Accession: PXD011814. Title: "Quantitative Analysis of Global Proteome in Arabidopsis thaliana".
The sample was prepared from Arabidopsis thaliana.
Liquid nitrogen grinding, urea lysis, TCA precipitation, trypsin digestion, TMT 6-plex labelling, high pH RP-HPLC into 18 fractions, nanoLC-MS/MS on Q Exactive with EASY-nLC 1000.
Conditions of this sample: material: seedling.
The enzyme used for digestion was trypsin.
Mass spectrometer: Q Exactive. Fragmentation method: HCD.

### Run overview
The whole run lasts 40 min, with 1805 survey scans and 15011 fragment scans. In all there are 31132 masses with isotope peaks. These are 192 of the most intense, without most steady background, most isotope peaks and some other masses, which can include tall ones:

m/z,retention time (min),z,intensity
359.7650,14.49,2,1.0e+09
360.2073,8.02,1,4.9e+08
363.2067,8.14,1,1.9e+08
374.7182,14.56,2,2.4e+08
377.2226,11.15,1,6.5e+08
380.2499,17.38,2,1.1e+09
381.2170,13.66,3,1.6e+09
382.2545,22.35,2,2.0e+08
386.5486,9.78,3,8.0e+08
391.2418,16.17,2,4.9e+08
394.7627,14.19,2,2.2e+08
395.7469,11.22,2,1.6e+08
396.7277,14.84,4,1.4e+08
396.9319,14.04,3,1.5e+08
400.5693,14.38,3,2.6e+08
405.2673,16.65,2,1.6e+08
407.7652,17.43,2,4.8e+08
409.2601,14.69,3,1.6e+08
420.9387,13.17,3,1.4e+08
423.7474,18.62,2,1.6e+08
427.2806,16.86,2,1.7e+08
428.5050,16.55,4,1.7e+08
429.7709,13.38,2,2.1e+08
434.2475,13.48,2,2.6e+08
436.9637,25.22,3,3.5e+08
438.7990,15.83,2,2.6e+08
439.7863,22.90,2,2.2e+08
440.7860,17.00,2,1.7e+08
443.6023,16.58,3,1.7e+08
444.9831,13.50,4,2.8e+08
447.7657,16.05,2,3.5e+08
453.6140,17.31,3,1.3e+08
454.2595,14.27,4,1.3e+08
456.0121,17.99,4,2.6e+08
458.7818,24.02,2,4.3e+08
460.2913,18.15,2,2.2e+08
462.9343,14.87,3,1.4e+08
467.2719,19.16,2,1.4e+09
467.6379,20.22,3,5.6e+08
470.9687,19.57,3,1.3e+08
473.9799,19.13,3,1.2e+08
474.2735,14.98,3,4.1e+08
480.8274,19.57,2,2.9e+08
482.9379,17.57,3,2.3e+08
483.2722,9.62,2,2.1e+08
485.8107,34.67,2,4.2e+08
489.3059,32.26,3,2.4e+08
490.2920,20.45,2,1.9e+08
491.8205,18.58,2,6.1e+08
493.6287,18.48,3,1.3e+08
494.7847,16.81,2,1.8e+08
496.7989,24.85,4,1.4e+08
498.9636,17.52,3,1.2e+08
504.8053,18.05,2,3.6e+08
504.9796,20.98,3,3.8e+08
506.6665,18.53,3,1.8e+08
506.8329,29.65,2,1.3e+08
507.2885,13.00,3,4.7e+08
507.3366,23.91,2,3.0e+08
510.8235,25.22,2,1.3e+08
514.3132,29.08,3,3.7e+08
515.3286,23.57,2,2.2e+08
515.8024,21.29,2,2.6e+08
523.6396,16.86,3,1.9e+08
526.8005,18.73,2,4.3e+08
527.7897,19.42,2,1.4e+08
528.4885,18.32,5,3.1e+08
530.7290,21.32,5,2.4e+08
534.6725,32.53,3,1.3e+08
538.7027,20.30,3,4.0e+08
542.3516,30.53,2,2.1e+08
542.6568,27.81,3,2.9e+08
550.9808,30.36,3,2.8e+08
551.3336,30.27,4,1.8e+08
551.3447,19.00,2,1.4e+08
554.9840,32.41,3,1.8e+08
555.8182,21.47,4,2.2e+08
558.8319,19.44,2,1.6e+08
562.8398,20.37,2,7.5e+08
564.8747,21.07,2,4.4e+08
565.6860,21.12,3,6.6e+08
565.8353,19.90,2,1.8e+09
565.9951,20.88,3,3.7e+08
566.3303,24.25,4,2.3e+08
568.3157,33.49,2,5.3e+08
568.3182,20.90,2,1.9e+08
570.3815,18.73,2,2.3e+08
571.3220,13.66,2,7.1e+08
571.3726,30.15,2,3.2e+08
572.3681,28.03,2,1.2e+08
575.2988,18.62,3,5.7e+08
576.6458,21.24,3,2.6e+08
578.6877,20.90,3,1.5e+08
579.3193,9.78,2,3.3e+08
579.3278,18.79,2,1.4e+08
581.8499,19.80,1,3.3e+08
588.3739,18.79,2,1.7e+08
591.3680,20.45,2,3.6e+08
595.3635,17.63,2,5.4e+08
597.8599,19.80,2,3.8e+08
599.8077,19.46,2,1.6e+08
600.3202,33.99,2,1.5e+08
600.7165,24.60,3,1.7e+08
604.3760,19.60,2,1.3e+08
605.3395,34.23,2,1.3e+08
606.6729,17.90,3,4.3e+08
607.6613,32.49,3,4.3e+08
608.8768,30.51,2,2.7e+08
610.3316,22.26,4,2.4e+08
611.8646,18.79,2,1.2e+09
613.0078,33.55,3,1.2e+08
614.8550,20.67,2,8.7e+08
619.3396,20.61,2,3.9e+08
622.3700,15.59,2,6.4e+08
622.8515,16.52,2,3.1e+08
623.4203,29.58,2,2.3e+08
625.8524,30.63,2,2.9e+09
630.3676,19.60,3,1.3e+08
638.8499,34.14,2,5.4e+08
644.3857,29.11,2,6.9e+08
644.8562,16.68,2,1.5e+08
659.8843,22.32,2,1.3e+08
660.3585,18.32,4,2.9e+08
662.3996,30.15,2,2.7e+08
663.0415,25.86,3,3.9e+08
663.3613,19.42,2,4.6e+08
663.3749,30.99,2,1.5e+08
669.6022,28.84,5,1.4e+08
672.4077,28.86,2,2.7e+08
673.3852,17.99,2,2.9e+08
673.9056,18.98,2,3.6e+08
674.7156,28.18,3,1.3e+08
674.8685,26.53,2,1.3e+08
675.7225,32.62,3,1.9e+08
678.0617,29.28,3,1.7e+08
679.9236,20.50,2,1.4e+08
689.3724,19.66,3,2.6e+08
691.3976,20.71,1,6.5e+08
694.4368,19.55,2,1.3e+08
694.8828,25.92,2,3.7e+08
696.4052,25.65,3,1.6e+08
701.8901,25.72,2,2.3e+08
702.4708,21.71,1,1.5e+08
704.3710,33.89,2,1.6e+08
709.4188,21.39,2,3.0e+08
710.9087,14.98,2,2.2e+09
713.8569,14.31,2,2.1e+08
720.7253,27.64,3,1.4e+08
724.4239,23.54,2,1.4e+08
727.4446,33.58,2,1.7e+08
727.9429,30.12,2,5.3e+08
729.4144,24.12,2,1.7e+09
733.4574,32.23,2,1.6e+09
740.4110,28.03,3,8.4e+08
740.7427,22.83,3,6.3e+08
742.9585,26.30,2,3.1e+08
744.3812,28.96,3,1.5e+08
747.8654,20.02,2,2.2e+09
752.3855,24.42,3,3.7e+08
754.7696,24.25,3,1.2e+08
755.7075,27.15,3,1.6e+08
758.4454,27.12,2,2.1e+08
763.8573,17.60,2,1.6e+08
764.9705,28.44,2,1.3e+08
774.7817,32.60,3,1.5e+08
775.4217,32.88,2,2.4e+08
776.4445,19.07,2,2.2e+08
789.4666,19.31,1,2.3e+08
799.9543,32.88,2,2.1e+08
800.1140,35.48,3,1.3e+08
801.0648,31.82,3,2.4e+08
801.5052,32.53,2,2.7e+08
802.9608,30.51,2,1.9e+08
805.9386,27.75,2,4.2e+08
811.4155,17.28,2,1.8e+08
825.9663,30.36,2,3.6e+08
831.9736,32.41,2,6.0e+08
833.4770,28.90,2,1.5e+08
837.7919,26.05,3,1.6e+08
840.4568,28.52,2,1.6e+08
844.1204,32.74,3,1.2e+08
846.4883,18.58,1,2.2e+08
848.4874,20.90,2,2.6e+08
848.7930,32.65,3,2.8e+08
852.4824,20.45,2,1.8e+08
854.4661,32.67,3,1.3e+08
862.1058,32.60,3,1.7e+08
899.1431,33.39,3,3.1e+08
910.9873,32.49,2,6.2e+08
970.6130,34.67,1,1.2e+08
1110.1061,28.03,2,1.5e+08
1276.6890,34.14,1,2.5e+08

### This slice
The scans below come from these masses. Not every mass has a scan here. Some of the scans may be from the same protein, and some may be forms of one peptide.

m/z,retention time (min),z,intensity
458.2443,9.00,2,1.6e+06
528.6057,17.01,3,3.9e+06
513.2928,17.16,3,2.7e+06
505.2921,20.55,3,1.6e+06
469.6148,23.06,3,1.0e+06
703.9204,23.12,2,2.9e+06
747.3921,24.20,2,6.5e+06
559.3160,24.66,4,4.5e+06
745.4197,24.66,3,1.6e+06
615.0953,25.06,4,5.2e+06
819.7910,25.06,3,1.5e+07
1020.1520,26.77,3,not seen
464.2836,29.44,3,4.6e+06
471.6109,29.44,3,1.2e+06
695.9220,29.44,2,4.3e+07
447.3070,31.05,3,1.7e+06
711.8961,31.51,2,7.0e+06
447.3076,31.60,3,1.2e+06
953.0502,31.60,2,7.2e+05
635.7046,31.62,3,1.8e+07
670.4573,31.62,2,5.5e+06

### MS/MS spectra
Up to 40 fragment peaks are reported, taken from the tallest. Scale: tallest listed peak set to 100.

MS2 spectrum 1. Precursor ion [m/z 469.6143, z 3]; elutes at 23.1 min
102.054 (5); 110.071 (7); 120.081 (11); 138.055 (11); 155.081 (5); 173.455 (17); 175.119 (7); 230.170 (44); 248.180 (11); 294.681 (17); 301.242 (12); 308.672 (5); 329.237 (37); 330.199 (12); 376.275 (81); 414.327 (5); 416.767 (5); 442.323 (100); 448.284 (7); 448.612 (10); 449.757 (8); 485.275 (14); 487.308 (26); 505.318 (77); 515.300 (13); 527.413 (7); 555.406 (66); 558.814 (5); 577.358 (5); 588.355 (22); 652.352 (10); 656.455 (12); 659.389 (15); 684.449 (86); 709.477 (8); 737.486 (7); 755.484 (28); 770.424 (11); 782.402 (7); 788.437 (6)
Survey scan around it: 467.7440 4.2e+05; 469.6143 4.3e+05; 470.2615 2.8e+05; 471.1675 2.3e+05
Best match: [TMT6plex]-VLIEAM[Oxidation]EK[TMT6plex] (almost certain)
Protein: Large ribosomal subunit protein eL14z (RPL14A, Q9SIM4)
Matched peaks: 102.054 [imm(E)], 230.170 [cleaved tag], 301.242 [a1], 329.237 [b1], 376.275 [y1], 414.327 [a2], 442.323 [b2], 448.284 [precursor-CH4SO^3], 487.308 [y2-H2O], 505.318 [y2], 527.413 [a3], 555.406 [b3], 588.355 [y3-CH4SO], 652.352 [y3], 656.455 [a4], 659.389 [y4-CH4SO], 684.449 [b4], 755.484 [b5], 788.437 [y5-CH4SO]

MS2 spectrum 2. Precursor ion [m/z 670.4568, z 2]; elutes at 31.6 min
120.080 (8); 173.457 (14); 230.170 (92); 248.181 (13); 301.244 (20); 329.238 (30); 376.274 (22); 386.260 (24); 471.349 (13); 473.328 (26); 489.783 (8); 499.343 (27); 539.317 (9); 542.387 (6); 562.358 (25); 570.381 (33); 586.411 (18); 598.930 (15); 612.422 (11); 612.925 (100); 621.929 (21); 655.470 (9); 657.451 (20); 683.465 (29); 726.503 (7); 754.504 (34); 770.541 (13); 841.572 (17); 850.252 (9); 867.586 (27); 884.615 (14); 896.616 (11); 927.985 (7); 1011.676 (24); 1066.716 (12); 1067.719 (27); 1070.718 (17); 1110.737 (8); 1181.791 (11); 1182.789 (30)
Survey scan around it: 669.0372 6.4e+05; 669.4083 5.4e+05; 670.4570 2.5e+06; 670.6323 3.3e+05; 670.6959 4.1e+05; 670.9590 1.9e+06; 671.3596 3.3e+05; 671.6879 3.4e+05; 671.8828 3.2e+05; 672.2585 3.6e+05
Best match: [TMT6plex]-VGLALALK[TMT6plex]P (about even) / [TMT6plex]-VGIALALK[TMT6plex]P (about even)
The I/L forms fit the peaks equally well.
Protein: Mitochondrial outer membrane protein porin 1 (VDAC1, Q9SRH5) (or a close relative)
Matched peaks (best match): 230.170 [cleaved tag], 301.244 [a1], 329.238 [b1], 386.260 [b2], 471.349 [a3], 473.328 [y2], 499.343 [b3], 542.387 [a4], 570.381 [b4], 586.411 [y3], 612.925 [b8^2], 655.470 [a5], 657.451 [y4], 683.465 [b5], 726.503 [a6], 754.504 [b6], 841.572 [y6], 867.586 [b7], 1011.676 [y8]

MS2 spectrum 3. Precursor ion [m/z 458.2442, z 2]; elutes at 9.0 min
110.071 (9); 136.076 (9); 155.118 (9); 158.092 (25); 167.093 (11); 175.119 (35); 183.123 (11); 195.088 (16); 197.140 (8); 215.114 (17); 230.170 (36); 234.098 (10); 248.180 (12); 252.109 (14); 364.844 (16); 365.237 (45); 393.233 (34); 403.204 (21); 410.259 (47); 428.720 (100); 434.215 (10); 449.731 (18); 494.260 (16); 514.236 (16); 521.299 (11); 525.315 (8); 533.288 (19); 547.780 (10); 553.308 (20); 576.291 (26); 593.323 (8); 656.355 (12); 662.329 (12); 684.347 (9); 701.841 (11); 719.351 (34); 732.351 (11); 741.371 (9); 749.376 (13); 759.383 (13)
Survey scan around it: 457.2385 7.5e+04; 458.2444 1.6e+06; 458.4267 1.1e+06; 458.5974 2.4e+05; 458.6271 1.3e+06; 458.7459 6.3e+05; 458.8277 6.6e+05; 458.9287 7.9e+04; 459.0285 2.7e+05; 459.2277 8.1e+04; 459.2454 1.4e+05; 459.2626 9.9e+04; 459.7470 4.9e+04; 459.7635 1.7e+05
Best match: unidentified

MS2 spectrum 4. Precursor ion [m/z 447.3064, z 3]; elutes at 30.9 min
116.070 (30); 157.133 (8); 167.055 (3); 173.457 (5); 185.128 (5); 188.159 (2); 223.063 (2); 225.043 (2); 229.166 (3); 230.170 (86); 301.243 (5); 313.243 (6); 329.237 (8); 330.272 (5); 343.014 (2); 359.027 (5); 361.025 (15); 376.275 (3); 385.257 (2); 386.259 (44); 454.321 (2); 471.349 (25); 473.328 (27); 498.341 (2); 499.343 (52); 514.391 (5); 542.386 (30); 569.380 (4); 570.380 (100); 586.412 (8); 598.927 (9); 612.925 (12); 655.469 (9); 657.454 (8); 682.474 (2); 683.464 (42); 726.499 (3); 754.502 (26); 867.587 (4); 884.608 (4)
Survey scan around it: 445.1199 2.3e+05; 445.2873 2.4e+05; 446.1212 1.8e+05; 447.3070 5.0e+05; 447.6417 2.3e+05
Best match: [TMT6plex]-VGLALALK[TMT6plex]P (about even) / [TMT6plex]-VGIALALK[TMT6plex]P (about even)
The I/L forms fit the peaks equally well.
Protein: Mitochondrial outer membrane protein porin 1 (VDAC1, Q9SRH5) (or a close relative)
Matched peaks (best match): 116.070 [y1], 157.133 [internal LA-CO], 185.128 [internal LA], 230.170 [cleaved tag], 301.243 [a1], 329.237 [b1], 386.259 [b2], 471.349 [a3], 473.328 [y2], 499.343 [b3], 542.386 [a4], 569.380 [y3-NH3], 570.380 [b4], 586.412 [y3], 612.925 [b8^2], 655.469 [a5], 657.454 [y4], 683.464 [b5], 754.502 [b6], 867.587 [b7]

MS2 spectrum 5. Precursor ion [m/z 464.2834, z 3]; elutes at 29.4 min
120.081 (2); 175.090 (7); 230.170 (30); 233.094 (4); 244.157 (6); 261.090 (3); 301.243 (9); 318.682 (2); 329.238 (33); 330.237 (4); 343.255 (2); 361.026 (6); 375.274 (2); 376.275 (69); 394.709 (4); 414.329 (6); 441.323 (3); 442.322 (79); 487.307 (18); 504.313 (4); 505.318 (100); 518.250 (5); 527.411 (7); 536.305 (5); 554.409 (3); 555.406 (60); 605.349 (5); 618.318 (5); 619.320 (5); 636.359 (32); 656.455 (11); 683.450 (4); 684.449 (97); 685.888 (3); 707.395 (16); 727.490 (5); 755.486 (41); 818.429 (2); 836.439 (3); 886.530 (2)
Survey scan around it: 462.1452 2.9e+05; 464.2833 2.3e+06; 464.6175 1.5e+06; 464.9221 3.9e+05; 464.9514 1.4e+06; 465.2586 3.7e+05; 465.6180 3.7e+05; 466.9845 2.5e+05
Relative to scan 1, the neutral mass is about 15.99 Da lighter. Shared peaks include that scan's b1, b2, b3, b4, b5, y1 and y2. Shifted by that mass: that scan's y3 to 636.359.
Best match: [TMT6plex]-VLIEAMEK[TMT6plex] (almost certain)
Protein: Large ribosomal subunit protein eL14z (RPL14A, Q9SIM4)
Matched peaks: 230.170 [cleaved tag], 233.094 [internal ME-CO], 244.157 [y2-H2O^2], 261.090 [internal ME], 301.243 [a1], 318.682 [y3^2], 329.238 [b1], 376.275 [y1], 414.329 [a2], 442.322 [b2], 487.307 [y2-H2O], 505.318 [y2], 527.411 [a3], 555.406 [b3], 636.359 [y3], 656.455 [a4], 684.449 [b4], 707.395 [y4], 727.490 [a5], 755.486 [b5], 818.429 [y5-H2O], 836.439 [y5], 886.530 [b6]

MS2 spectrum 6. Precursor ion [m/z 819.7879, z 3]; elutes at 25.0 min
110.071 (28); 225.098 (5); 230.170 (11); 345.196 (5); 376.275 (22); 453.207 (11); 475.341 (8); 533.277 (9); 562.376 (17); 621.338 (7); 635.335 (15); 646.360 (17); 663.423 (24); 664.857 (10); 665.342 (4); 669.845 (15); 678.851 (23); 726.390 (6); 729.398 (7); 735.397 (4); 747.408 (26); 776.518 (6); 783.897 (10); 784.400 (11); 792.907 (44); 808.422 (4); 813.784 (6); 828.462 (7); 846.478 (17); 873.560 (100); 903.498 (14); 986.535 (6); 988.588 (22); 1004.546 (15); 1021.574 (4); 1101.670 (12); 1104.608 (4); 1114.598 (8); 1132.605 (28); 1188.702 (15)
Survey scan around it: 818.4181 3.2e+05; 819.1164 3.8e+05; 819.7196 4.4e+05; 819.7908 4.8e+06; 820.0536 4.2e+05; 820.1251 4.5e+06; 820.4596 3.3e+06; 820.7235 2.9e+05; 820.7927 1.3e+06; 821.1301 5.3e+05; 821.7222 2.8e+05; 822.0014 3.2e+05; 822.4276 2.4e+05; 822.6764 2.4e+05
Best match: [TMT6plex]-DSTITVGTQHSLDPLTSVK[TMT6plex] (almost certain)
Protein: Mitochondrial outer membrane protein porin 1 (VDAC1, Q9SRH5)
Matched peaks: 110.071 [imm(H)], 225.098 [internal HS], 230.170 [cleaved tag], 345.196 [b1], 376.275 [y1], 453.207 [internal HSLD], 475.341 [y2], 533.277 [b3], 562.376 [y3], 635.335 [b10^2], 646.360 [b4], 663.423 [y4], 669.845 [b11-H2O^2], 678.851 [b11^2], 726.390 [b12-H2O^2], 729.398 [b5-H2O], 735.397 [b12^2], 747.408 [b5], 783.897 [b13-H2O^2], 784.400 [b13-NH3^2], 792.907 [b13^2], 813.784 [precursor-H2O^3], 828.462 [b6-H2O], 846.478 [b6], 873.560 [y6], 903.498 [b7], 986.535 [b8-H2O], 988.588 [y7], 1004.546 [b8], 1101.670 [y8], 1104.608 [a9], 1114.598 [b9-H2O], 1132.605 [b9], 1188.702 [y9]

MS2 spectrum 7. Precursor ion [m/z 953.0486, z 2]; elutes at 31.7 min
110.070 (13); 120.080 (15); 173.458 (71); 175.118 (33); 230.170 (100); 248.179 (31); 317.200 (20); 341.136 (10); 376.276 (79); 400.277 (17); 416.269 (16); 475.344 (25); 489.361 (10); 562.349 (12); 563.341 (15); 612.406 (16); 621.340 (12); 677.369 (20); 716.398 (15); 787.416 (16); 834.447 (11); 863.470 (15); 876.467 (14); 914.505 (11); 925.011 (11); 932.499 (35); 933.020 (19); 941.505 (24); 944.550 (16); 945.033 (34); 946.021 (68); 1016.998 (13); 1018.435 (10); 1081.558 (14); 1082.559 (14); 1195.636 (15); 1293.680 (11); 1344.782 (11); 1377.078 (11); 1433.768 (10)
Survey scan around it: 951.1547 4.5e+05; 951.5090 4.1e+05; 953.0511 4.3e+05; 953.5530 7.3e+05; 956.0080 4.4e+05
Best match: [TMT6plex]-SVFGQFGELVHVK[TMT6plex] (almost certain)
Protein: Polyadenylate-binding protein RBP45C (RBP45C, Q93W34)
Matched peaks: 110.070 [imm(H)], 120.080 [imm(F)], 230.170 [cleaved tag], 317.200 [b1], 376.276 [y1], 416.269 [b2], 475.344 [y2], 563.341 [b3], 612.406 [y3], 944.550 [precursor-NH3^2], 1081.558 [b8], 1082.559 [b8 iso1], 1293.680 [b10]

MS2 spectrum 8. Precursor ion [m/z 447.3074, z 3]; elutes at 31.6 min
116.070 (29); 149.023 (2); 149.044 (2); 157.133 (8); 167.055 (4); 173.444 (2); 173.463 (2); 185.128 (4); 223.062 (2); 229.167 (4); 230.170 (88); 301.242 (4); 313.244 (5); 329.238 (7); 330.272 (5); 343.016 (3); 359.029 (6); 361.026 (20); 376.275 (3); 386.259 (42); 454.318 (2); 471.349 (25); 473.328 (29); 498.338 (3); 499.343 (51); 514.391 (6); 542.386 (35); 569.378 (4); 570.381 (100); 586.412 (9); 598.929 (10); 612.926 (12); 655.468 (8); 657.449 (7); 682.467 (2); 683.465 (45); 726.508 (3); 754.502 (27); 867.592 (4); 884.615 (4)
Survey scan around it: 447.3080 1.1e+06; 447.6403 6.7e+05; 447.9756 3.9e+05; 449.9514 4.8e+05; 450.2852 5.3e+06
Best match: [TMT6plex]-VGLALALK[TMT6plex]P (about even) / [TMT6plex]-VGIALALK[TMT6plex]P (about even)
The I/L forms fit the peaks equally well.
Protein: Mitochondrial outer membrane protein porin 1 (VDAC1, Q9SRH5) (or a close relative)
Matched peaks (best match): 116.070 [y1], 157.133 [internal LA-CO], 185.128 [internal LA], 230.170 [cleaved tag], 301.242 [a1], 329.238 [b1], 386.259 [b2], 471.349 [a3], 473.328 [y2], 499.343 [b3], 542.386 [a4], 570.381 [b4], 586.412 [y3], 612.926 [b8^2], 655.468 [a5], 657.449 [y4], 683.465 [b5], 726.508 [a6], 754.502 [b6], 867.592 [b7]

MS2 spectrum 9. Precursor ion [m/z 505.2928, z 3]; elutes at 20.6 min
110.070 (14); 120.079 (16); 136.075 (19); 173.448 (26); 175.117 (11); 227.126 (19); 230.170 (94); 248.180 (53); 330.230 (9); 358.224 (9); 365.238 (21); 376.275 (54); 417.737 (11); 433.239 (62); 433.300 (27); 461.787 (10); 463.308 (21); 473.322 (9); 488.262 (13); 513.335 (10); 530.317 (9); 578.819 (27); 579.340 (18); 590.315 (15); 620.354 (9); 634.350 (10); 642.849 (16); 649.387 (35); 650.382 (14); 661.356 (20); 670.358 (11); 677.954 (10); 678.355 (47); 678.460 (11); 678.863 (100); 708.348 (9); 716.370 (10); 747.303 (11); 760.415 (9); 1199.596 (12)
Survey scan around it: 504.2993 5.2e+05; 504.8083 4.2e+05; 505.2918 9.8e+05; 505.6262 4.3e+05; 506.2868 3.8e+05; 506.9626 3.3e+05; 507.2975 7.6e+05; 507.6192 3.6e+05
Best match: no reliable match

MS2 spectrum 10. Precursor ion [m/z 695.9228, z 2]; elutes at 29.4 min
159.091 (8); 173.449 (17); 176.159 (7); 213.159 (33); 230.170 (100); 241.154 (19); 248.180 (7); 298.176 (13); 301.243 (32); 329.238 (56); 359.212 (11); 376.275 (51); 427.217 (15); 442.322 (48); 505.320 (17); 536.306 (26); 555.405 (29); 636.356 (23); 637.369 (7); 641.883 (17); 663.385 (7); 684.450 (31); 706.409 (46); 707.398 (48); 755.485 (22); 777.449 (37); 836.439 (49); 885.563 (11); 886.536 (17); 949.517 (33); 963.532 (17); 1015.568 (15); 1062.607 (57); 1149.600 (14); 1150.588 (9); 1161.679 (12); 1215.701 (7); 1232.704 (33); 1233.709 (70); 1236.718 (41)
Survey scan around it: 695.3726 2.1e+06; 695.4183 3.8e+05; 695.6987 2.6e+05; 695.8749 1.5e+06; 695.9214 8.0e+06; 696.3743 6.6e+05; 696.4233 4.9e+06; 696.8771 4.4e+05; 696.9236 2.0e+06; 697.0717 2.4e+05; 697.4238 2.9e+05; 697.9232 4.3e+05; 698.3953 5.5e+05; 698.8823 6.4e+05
Same neutral mass as scan 5, in a different charge state and at about the same time. Shared peaks include scan 5's b4, b5, b6, y1, y2, y3, y4 and y5.
Best match: [TMT6plex]-VLIEAMEK[TMT6plex] (almost certain)
Protein: Large ribosomal subunit protein eL14z (RPL14A, Q9SIM4)
Matched peaks: 230.170 [cleaved tag], 301.243 [a1], 329.238 [b1], 376.275 [y1], 442.322 [b2], 505.320 [y2], 555.405 [b3], 636.356 [y3], 684.450 [b4], 707.398 [y4], 755.485 [b5], 836.439 [y5], 886.536 [b6], 949.517 [y6], 1015.568 [b7], 1062.607 [y7]

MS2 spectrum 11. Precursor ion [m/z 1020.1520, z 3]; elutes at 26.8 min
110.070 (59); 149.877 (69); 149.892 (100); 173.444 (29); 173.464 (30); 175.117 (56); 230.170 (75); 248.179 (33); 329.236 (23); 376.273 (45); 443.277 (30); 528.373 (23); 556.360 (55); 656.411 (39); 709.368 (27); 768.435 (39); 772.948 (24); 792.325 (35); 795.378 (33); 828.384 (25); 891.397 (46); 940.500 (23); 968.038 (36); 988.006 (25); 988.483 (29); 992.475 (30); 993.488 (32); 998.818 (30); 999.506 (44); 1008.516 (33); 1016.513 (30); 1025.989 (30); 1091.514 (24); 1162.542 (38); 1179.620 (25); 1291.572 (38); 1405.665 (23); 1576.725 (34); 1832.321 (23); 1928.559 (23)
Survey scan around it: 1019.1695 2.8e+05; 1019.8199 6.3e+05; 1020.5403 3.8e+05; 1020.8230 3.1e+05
Best match: [TMT6plex]-VNLPN[Deamidated]GDM[Oxidation]VGHTGDIEATVVAC[Carbamidomethyl]EAADR via the M+1 peak (highly likely)
Protein: Probable 2,3-bisphosphoglycerate-independent phosphoglycerate mutase 2 (PGM2, Q9M9K1)
Matched peaks: 110.070 [imm(H)], 175.117 [y1], 230.170 [cleaved tag], 329.236 [b1], 443.277 [b2], 528.373 [a3], 556.360 [b3], 768.435 [b5], 792.325 [y7], 891.397 [y8], 940.500 [b7], 1025.989 [b18-NH3^2], 1091.514 [y10], 1162.542 [y11], 1179.620 [b10-CH4SO], 1291.572 [y12], 1576.725 [y15]

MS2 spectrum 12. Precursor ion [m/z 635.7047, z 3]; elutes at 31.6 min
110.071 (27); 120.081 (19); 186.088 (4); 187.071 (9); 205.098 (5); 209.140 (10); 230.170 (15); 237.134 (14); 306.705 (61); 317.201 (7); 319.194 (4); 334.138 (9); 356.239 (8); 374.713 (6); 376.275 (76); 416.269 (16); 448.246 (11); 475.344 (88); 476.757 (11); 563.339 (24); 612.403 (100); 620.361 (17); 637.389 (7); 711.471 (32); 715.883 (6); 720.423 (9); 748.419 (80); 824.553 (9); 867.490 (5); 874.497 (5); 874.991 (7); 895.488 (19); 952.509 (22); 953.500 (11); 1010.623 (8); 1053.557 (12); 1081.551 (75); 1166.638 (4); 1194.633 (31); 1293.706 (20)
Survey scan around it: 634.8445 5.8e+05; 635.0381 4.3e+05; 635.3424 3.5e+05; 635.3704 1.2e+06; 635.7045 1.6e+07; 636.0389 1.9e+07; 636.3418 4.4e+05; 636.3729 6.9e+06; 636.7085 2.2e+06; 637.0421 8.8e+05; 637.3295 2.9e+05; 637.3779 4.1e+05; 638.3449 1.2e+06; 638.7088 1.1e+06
Same neutral mass as scan 7, at another charge and at about the same time. Shared peaks include scan 7's b1, b2, b3, b8, b10, y1, y2 and y3.
Best match: [TMT6plex]-SVFGQFGELVHVK[TMT6plex] (almost certain)
Protein: Polyadenylate-binding protein RBP45C (RBP45C, Q93W34)
Matched peaks: 110.071 [imm(H)], 120.081 [imm(F)], 186.088 [internal GQ], 187.071 [internal GE], 205.098 [internal FG], 209.140 [internal VH-CO], 230.170 [cleaved tag], 237.134 [internal VH], 306.705 [y3^2], 317.201 [b1], 334.138 [internal FGE], 356.239 [y4^2], 376.275 [y1], 416.269 [b2], 475.344 [y2], 563.339 [b3], 612.403 [y3], 620.361 [b4], 711.471 [y4], 715.883 [b11^2], 720.423 [a5], 748.419 [b5], 824.553 [y5], 867.490 [a6], 895.488 [b6], 952.509 [b7], 1010.623 [y7], 1053.557 [a8], 1081.551 [b8], 1166.638 [a9], 1194.633 [b9], 1293.706 [b10]

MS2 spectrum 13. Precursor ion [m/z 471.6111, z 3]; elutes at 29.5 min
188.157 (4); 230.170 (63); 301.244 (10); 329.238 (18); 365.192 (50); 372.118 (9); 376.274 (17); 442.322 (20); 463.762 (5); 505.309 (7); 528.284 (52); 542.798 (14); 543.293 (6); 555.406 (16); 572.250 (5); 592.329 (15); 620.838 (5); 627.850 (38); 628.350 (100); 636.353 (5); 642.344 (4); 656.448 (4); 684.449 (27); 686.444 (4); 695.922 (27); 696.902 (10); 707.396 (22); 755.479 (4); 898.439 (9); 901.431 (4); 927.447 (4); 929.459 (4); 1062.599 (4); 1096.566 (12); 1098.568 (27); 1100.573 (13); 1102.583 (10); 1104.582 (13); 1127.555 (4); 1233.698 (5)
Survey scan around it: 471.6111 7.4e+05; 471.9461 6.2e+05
Compared with scan 10, the neutral mass is about 21.98 Da heavier. The peaks in common include scan 10's b1, b2, b3, b4, b5 and y1.
Best match: [TMT6plex]-VLIEAMEK[TMT6plex] and a sodium ion in place of a proton (+21.982 Da), position not fixed by the fragments (highly likely)
Protein: Large ribosomal subunit protein eL14z (RPL14A, Q9SIM4)
Matched peaks: 230.170 [cleaved tag], 301.244 [a1], 329.238 [b1], 365.192 [y4^2], 376.274 [y1], 442.322 [b2], 542.798 [y7^2], 555.406 [b3], 684.449 [b4], 755.479 [b5]

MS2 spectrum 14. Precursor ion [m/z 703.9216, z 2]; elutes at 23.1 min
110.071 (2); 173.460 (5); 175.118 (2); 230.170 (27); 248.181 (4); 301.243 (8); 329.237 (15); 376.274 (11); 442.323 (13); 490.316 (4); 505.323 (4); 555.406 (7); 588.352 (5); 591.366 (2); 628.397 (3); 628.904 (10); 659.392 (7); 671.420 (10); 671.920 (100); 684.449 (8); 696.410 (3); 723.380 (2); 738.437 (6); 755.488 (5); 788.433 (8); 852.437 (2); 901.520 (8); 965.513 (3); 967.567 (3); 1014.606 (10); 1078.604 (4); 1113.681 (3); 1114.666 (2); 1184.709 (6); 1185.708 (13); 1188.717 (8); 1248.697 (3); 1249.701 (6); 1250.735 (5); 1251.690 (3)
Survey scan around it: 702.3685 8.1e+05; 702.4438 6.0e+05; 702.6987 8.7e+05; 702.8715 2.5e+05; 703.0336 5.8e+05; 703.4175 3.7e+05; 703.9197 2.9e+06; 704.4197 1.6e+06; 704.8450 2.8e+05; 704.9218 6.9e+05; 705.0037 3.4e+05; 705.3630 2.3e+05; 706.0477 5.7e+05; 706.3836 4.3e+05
The same neutral mass as scan 1, at another charge and at about the same time. Shared peaks include scan 1's b1, b2, b3, b4, b5, y1 and y2.
Best match: [TMT6plex]-VLIEAM[Oxidation]EK[TMT6plex] (almost certain)
Protein: Large ribosomal subunit protein eL14z (RPL14A, Q9SIM4)
Matched peaks: 230.170 [cleaved tag], 301.243 [a1], 329.237 [b1], 376.274 [y1], 442.323 [b2], 505.323 [y2], 555.406 [b3], 588.352 [y3-CH4SO], 659.392 [y4-CH4SO], 671.920 [precursor-CH4SO^2], 684.449 [b4], 723.380 [y4], 755.488 [b5], 788.433 [y5-CH4SO], 852.437 [y5], 901.520 [y6-CH4SO], 965.513 [y6], 967.567 [b7-CH4SO], 1014.606 [y7-CH4SO], 1078.604 [y7]

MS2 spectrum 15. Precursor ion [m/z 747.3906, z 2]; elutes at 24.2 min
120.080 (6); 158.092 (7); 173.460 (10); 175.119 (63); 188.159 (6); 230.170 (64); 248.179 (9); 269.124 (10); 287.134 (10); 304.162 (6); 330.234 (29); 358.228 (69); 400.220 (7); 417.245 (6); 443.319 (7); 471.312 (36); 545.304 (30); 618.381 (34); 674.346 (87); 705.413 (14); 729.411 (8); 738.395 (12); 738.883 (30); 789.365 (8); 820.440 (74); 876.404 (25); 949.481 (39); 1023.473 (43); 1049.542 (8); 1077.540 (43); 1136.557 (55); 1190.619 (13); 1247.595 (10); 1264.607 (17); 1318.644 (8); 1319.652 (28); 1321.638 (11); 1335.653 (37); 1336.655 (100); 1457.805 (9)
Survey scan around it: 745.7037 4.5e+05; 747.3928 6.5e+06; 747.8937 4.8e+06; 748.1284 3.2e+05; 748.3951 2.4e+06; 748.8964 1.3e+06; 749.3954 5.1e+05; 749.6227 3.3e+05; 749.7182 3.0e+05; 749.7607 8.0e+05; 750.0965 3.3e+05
Best match: [TMT6plex]-QLFSDEQLER (almost certain)
Protein: D-ribulose kinase (XK1, Q8L794)
Matched peaks: 120.080 [imm(F)], 158.092 [y1-NH3], 175.119 [y1], 230.170 [cleaved tag], 287.134 [y2-NH3], 304.162 [y2], 330.234 [a1], 358.228 [b1], 400.220 [y3-NH3], 417.245 [y3], 443.319 [a2], 471.312 [b2], 545.304 [y4], 618.381 [b3], 674.346 [y5], 705.413 [b4], 738.883 [precursor-NH3^2], 789.365 [y6], 820.440 [b5], 876.404 [y7], 949.481 [b6], 1023.473 [y8], 1049.542 [a7], 1077.540 [b7], 1136.557 [y9], 1190.619 [b8]

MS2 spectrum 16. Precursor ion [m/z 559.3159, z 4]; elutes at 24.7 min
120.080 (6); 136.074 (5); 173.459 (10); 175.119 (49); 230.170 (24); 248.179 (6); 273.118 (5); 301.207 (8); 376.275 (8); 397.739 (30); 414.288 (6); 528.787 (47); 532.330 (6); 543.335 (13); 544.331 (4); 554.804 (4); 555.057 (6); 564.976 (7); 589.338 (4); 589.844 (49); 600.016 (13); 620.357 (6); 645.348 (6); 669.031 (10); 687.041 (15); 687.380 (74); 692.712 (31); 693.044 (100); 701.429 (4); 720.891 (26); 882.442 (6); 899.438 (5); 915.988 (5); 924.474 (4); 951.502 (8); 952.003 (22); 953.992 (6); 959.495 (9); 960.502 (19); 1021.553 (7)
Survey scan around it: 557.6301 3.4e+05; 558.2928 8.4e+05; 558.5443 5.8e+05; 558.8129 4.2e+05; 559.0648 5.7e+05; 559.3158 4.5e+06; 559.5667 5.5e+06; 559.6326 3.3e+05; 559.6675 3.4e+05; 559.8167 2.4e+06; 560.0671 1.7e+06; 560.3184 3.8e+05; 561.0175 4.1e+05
Best match: [TMT6plex]-ALEYK[TMT6plex]DFDK[TMT6plex]FDR (almost certain)
Protein: Probable 2,3-bisphosphoglycerate-independent phosphoglycerate mutase 2 (PGM2, Q9M9K1)
Matched peaks: 120.080 [imm(F)], 136.074 [imm(Y)], 175.119 [y1], 230.170 [cleaved tag], 273.118 [y2-NH3], 301.207 [b1], 397.739 [y4^2], 414.288 [b2], 528.787 [y6^2], 532.330 [b5^2], 543.335 [b3], 555.057 [precursor-NH3^4], 589.844 [b6^2], 600.016 [b9^3], 620.357 [internal K[TMT6plex]DF], 645.348 [y11^3], 687.380 [b11^3], 720.891 [b8^2], 1021.553 [b11-H2O^2]

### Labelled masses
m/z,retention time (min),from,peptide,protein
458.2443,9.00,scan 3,unassigned,-
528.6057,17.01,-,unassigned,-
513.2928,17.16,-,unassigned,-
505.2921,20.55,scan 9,unassigned,-
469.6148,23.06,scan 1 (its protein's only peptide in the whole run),[TMT6plex]-VLIEAM[Oxidation]EK[TMT6plex],RPL14A (rests on one peptide)
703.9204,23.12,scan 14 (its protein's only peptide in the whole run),[TMT6plex]-VLIEAM[Oxidation]EK[TMT6plex],RPL14A (rests on one peptide)
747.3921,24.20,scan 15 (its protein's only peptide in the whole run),[TMT6plex]-QLFSDEQLER,XK1 (rests on one peptide)
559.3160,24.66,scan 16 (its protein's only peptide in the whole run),[TMT6plex]-ALEYK[TMT6plex]DFDK[TMT6plex]FDR,PGM2 (rests on one peptide)
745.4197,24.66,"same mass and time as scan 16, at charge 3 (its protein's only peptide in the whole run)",[TMT6plex]-ALEYK[TMT6plex]DFDK[TMT6plex]FDR,PGM2 (rests on one peptide)
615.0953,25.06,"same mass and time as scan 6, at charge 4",[TMT6plex]-DSTITVGTQHSLDPLTSVK[TMT6plex],VDAC1
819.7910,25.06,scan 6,[TMT6plex]-DSTITVGTQHSLDPLTSVK[TMT6plex],VDAC1
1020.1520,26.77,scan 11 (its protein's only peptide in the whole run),[TMT6plex]-VNLPN[Deamidated]GDM[Oxidation]VGHTGDIEATVVAC[Carbamidomethyl]EAADR via the M+1 peak,PGM2 (rests on one peptide)
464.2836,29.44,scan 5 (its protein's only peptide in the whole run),[TMT6plex]-VLIEAMEK[TMT6plex],RPL14A (rests on one peptide)
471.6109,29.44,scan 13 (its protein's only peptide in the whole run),"[TMT6plex]-VLIEAMEK[TMT6plex], carrying a sodium ion in place of a proton (+21.982 Da) at an undetermined site",RPL14A (rests on one peptide)
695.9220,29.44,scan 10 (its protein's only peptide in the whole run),[TMT6plex]-VLIEAMEK[TMT6plex],RPL14A (rests on one peptide)
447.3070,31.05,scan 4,[TMT6plex]-VGLALALK[TMT6plex]P (I or L uncertain),VDAC1 (or a close relative)
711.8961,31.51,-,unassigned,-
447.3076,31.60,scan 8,[TMT6plex]-VGLALALK[TMT6plex]P (I or L uncertain),VDAC1 (or a close relative)
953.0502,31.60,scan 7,[TMT6plex]-SVFGQFGELVHVK[TMT6plex],RBP45C
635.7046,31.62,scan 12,[TMT6plex]-SVFGQFGELVHVK[TMT6plex],RBP45C
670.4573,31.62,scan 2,[TMT6plex]-VGLALALK[TMT6plex]P (I or L uncertain),VDAC1 (or a close relative)

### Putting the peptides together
- Scans 2, 4, 6 and 8: 2 peptides of Mitochondrial outer membrane protein porin 1 (VDAC1, Q9SRH5). These scans cover residues 210-228 and 268-276 of its 276 residues. 1 of the peptides could also come from a close relative.
- Scans 11 and 16: 2 peptides of Probable 2,3-bisphosphoglycerate-independent phosphoglycerate mutase 2 (PGM2, Q9M9K1). These scans cover residues 297-308 and 425-451 of its 560 residues.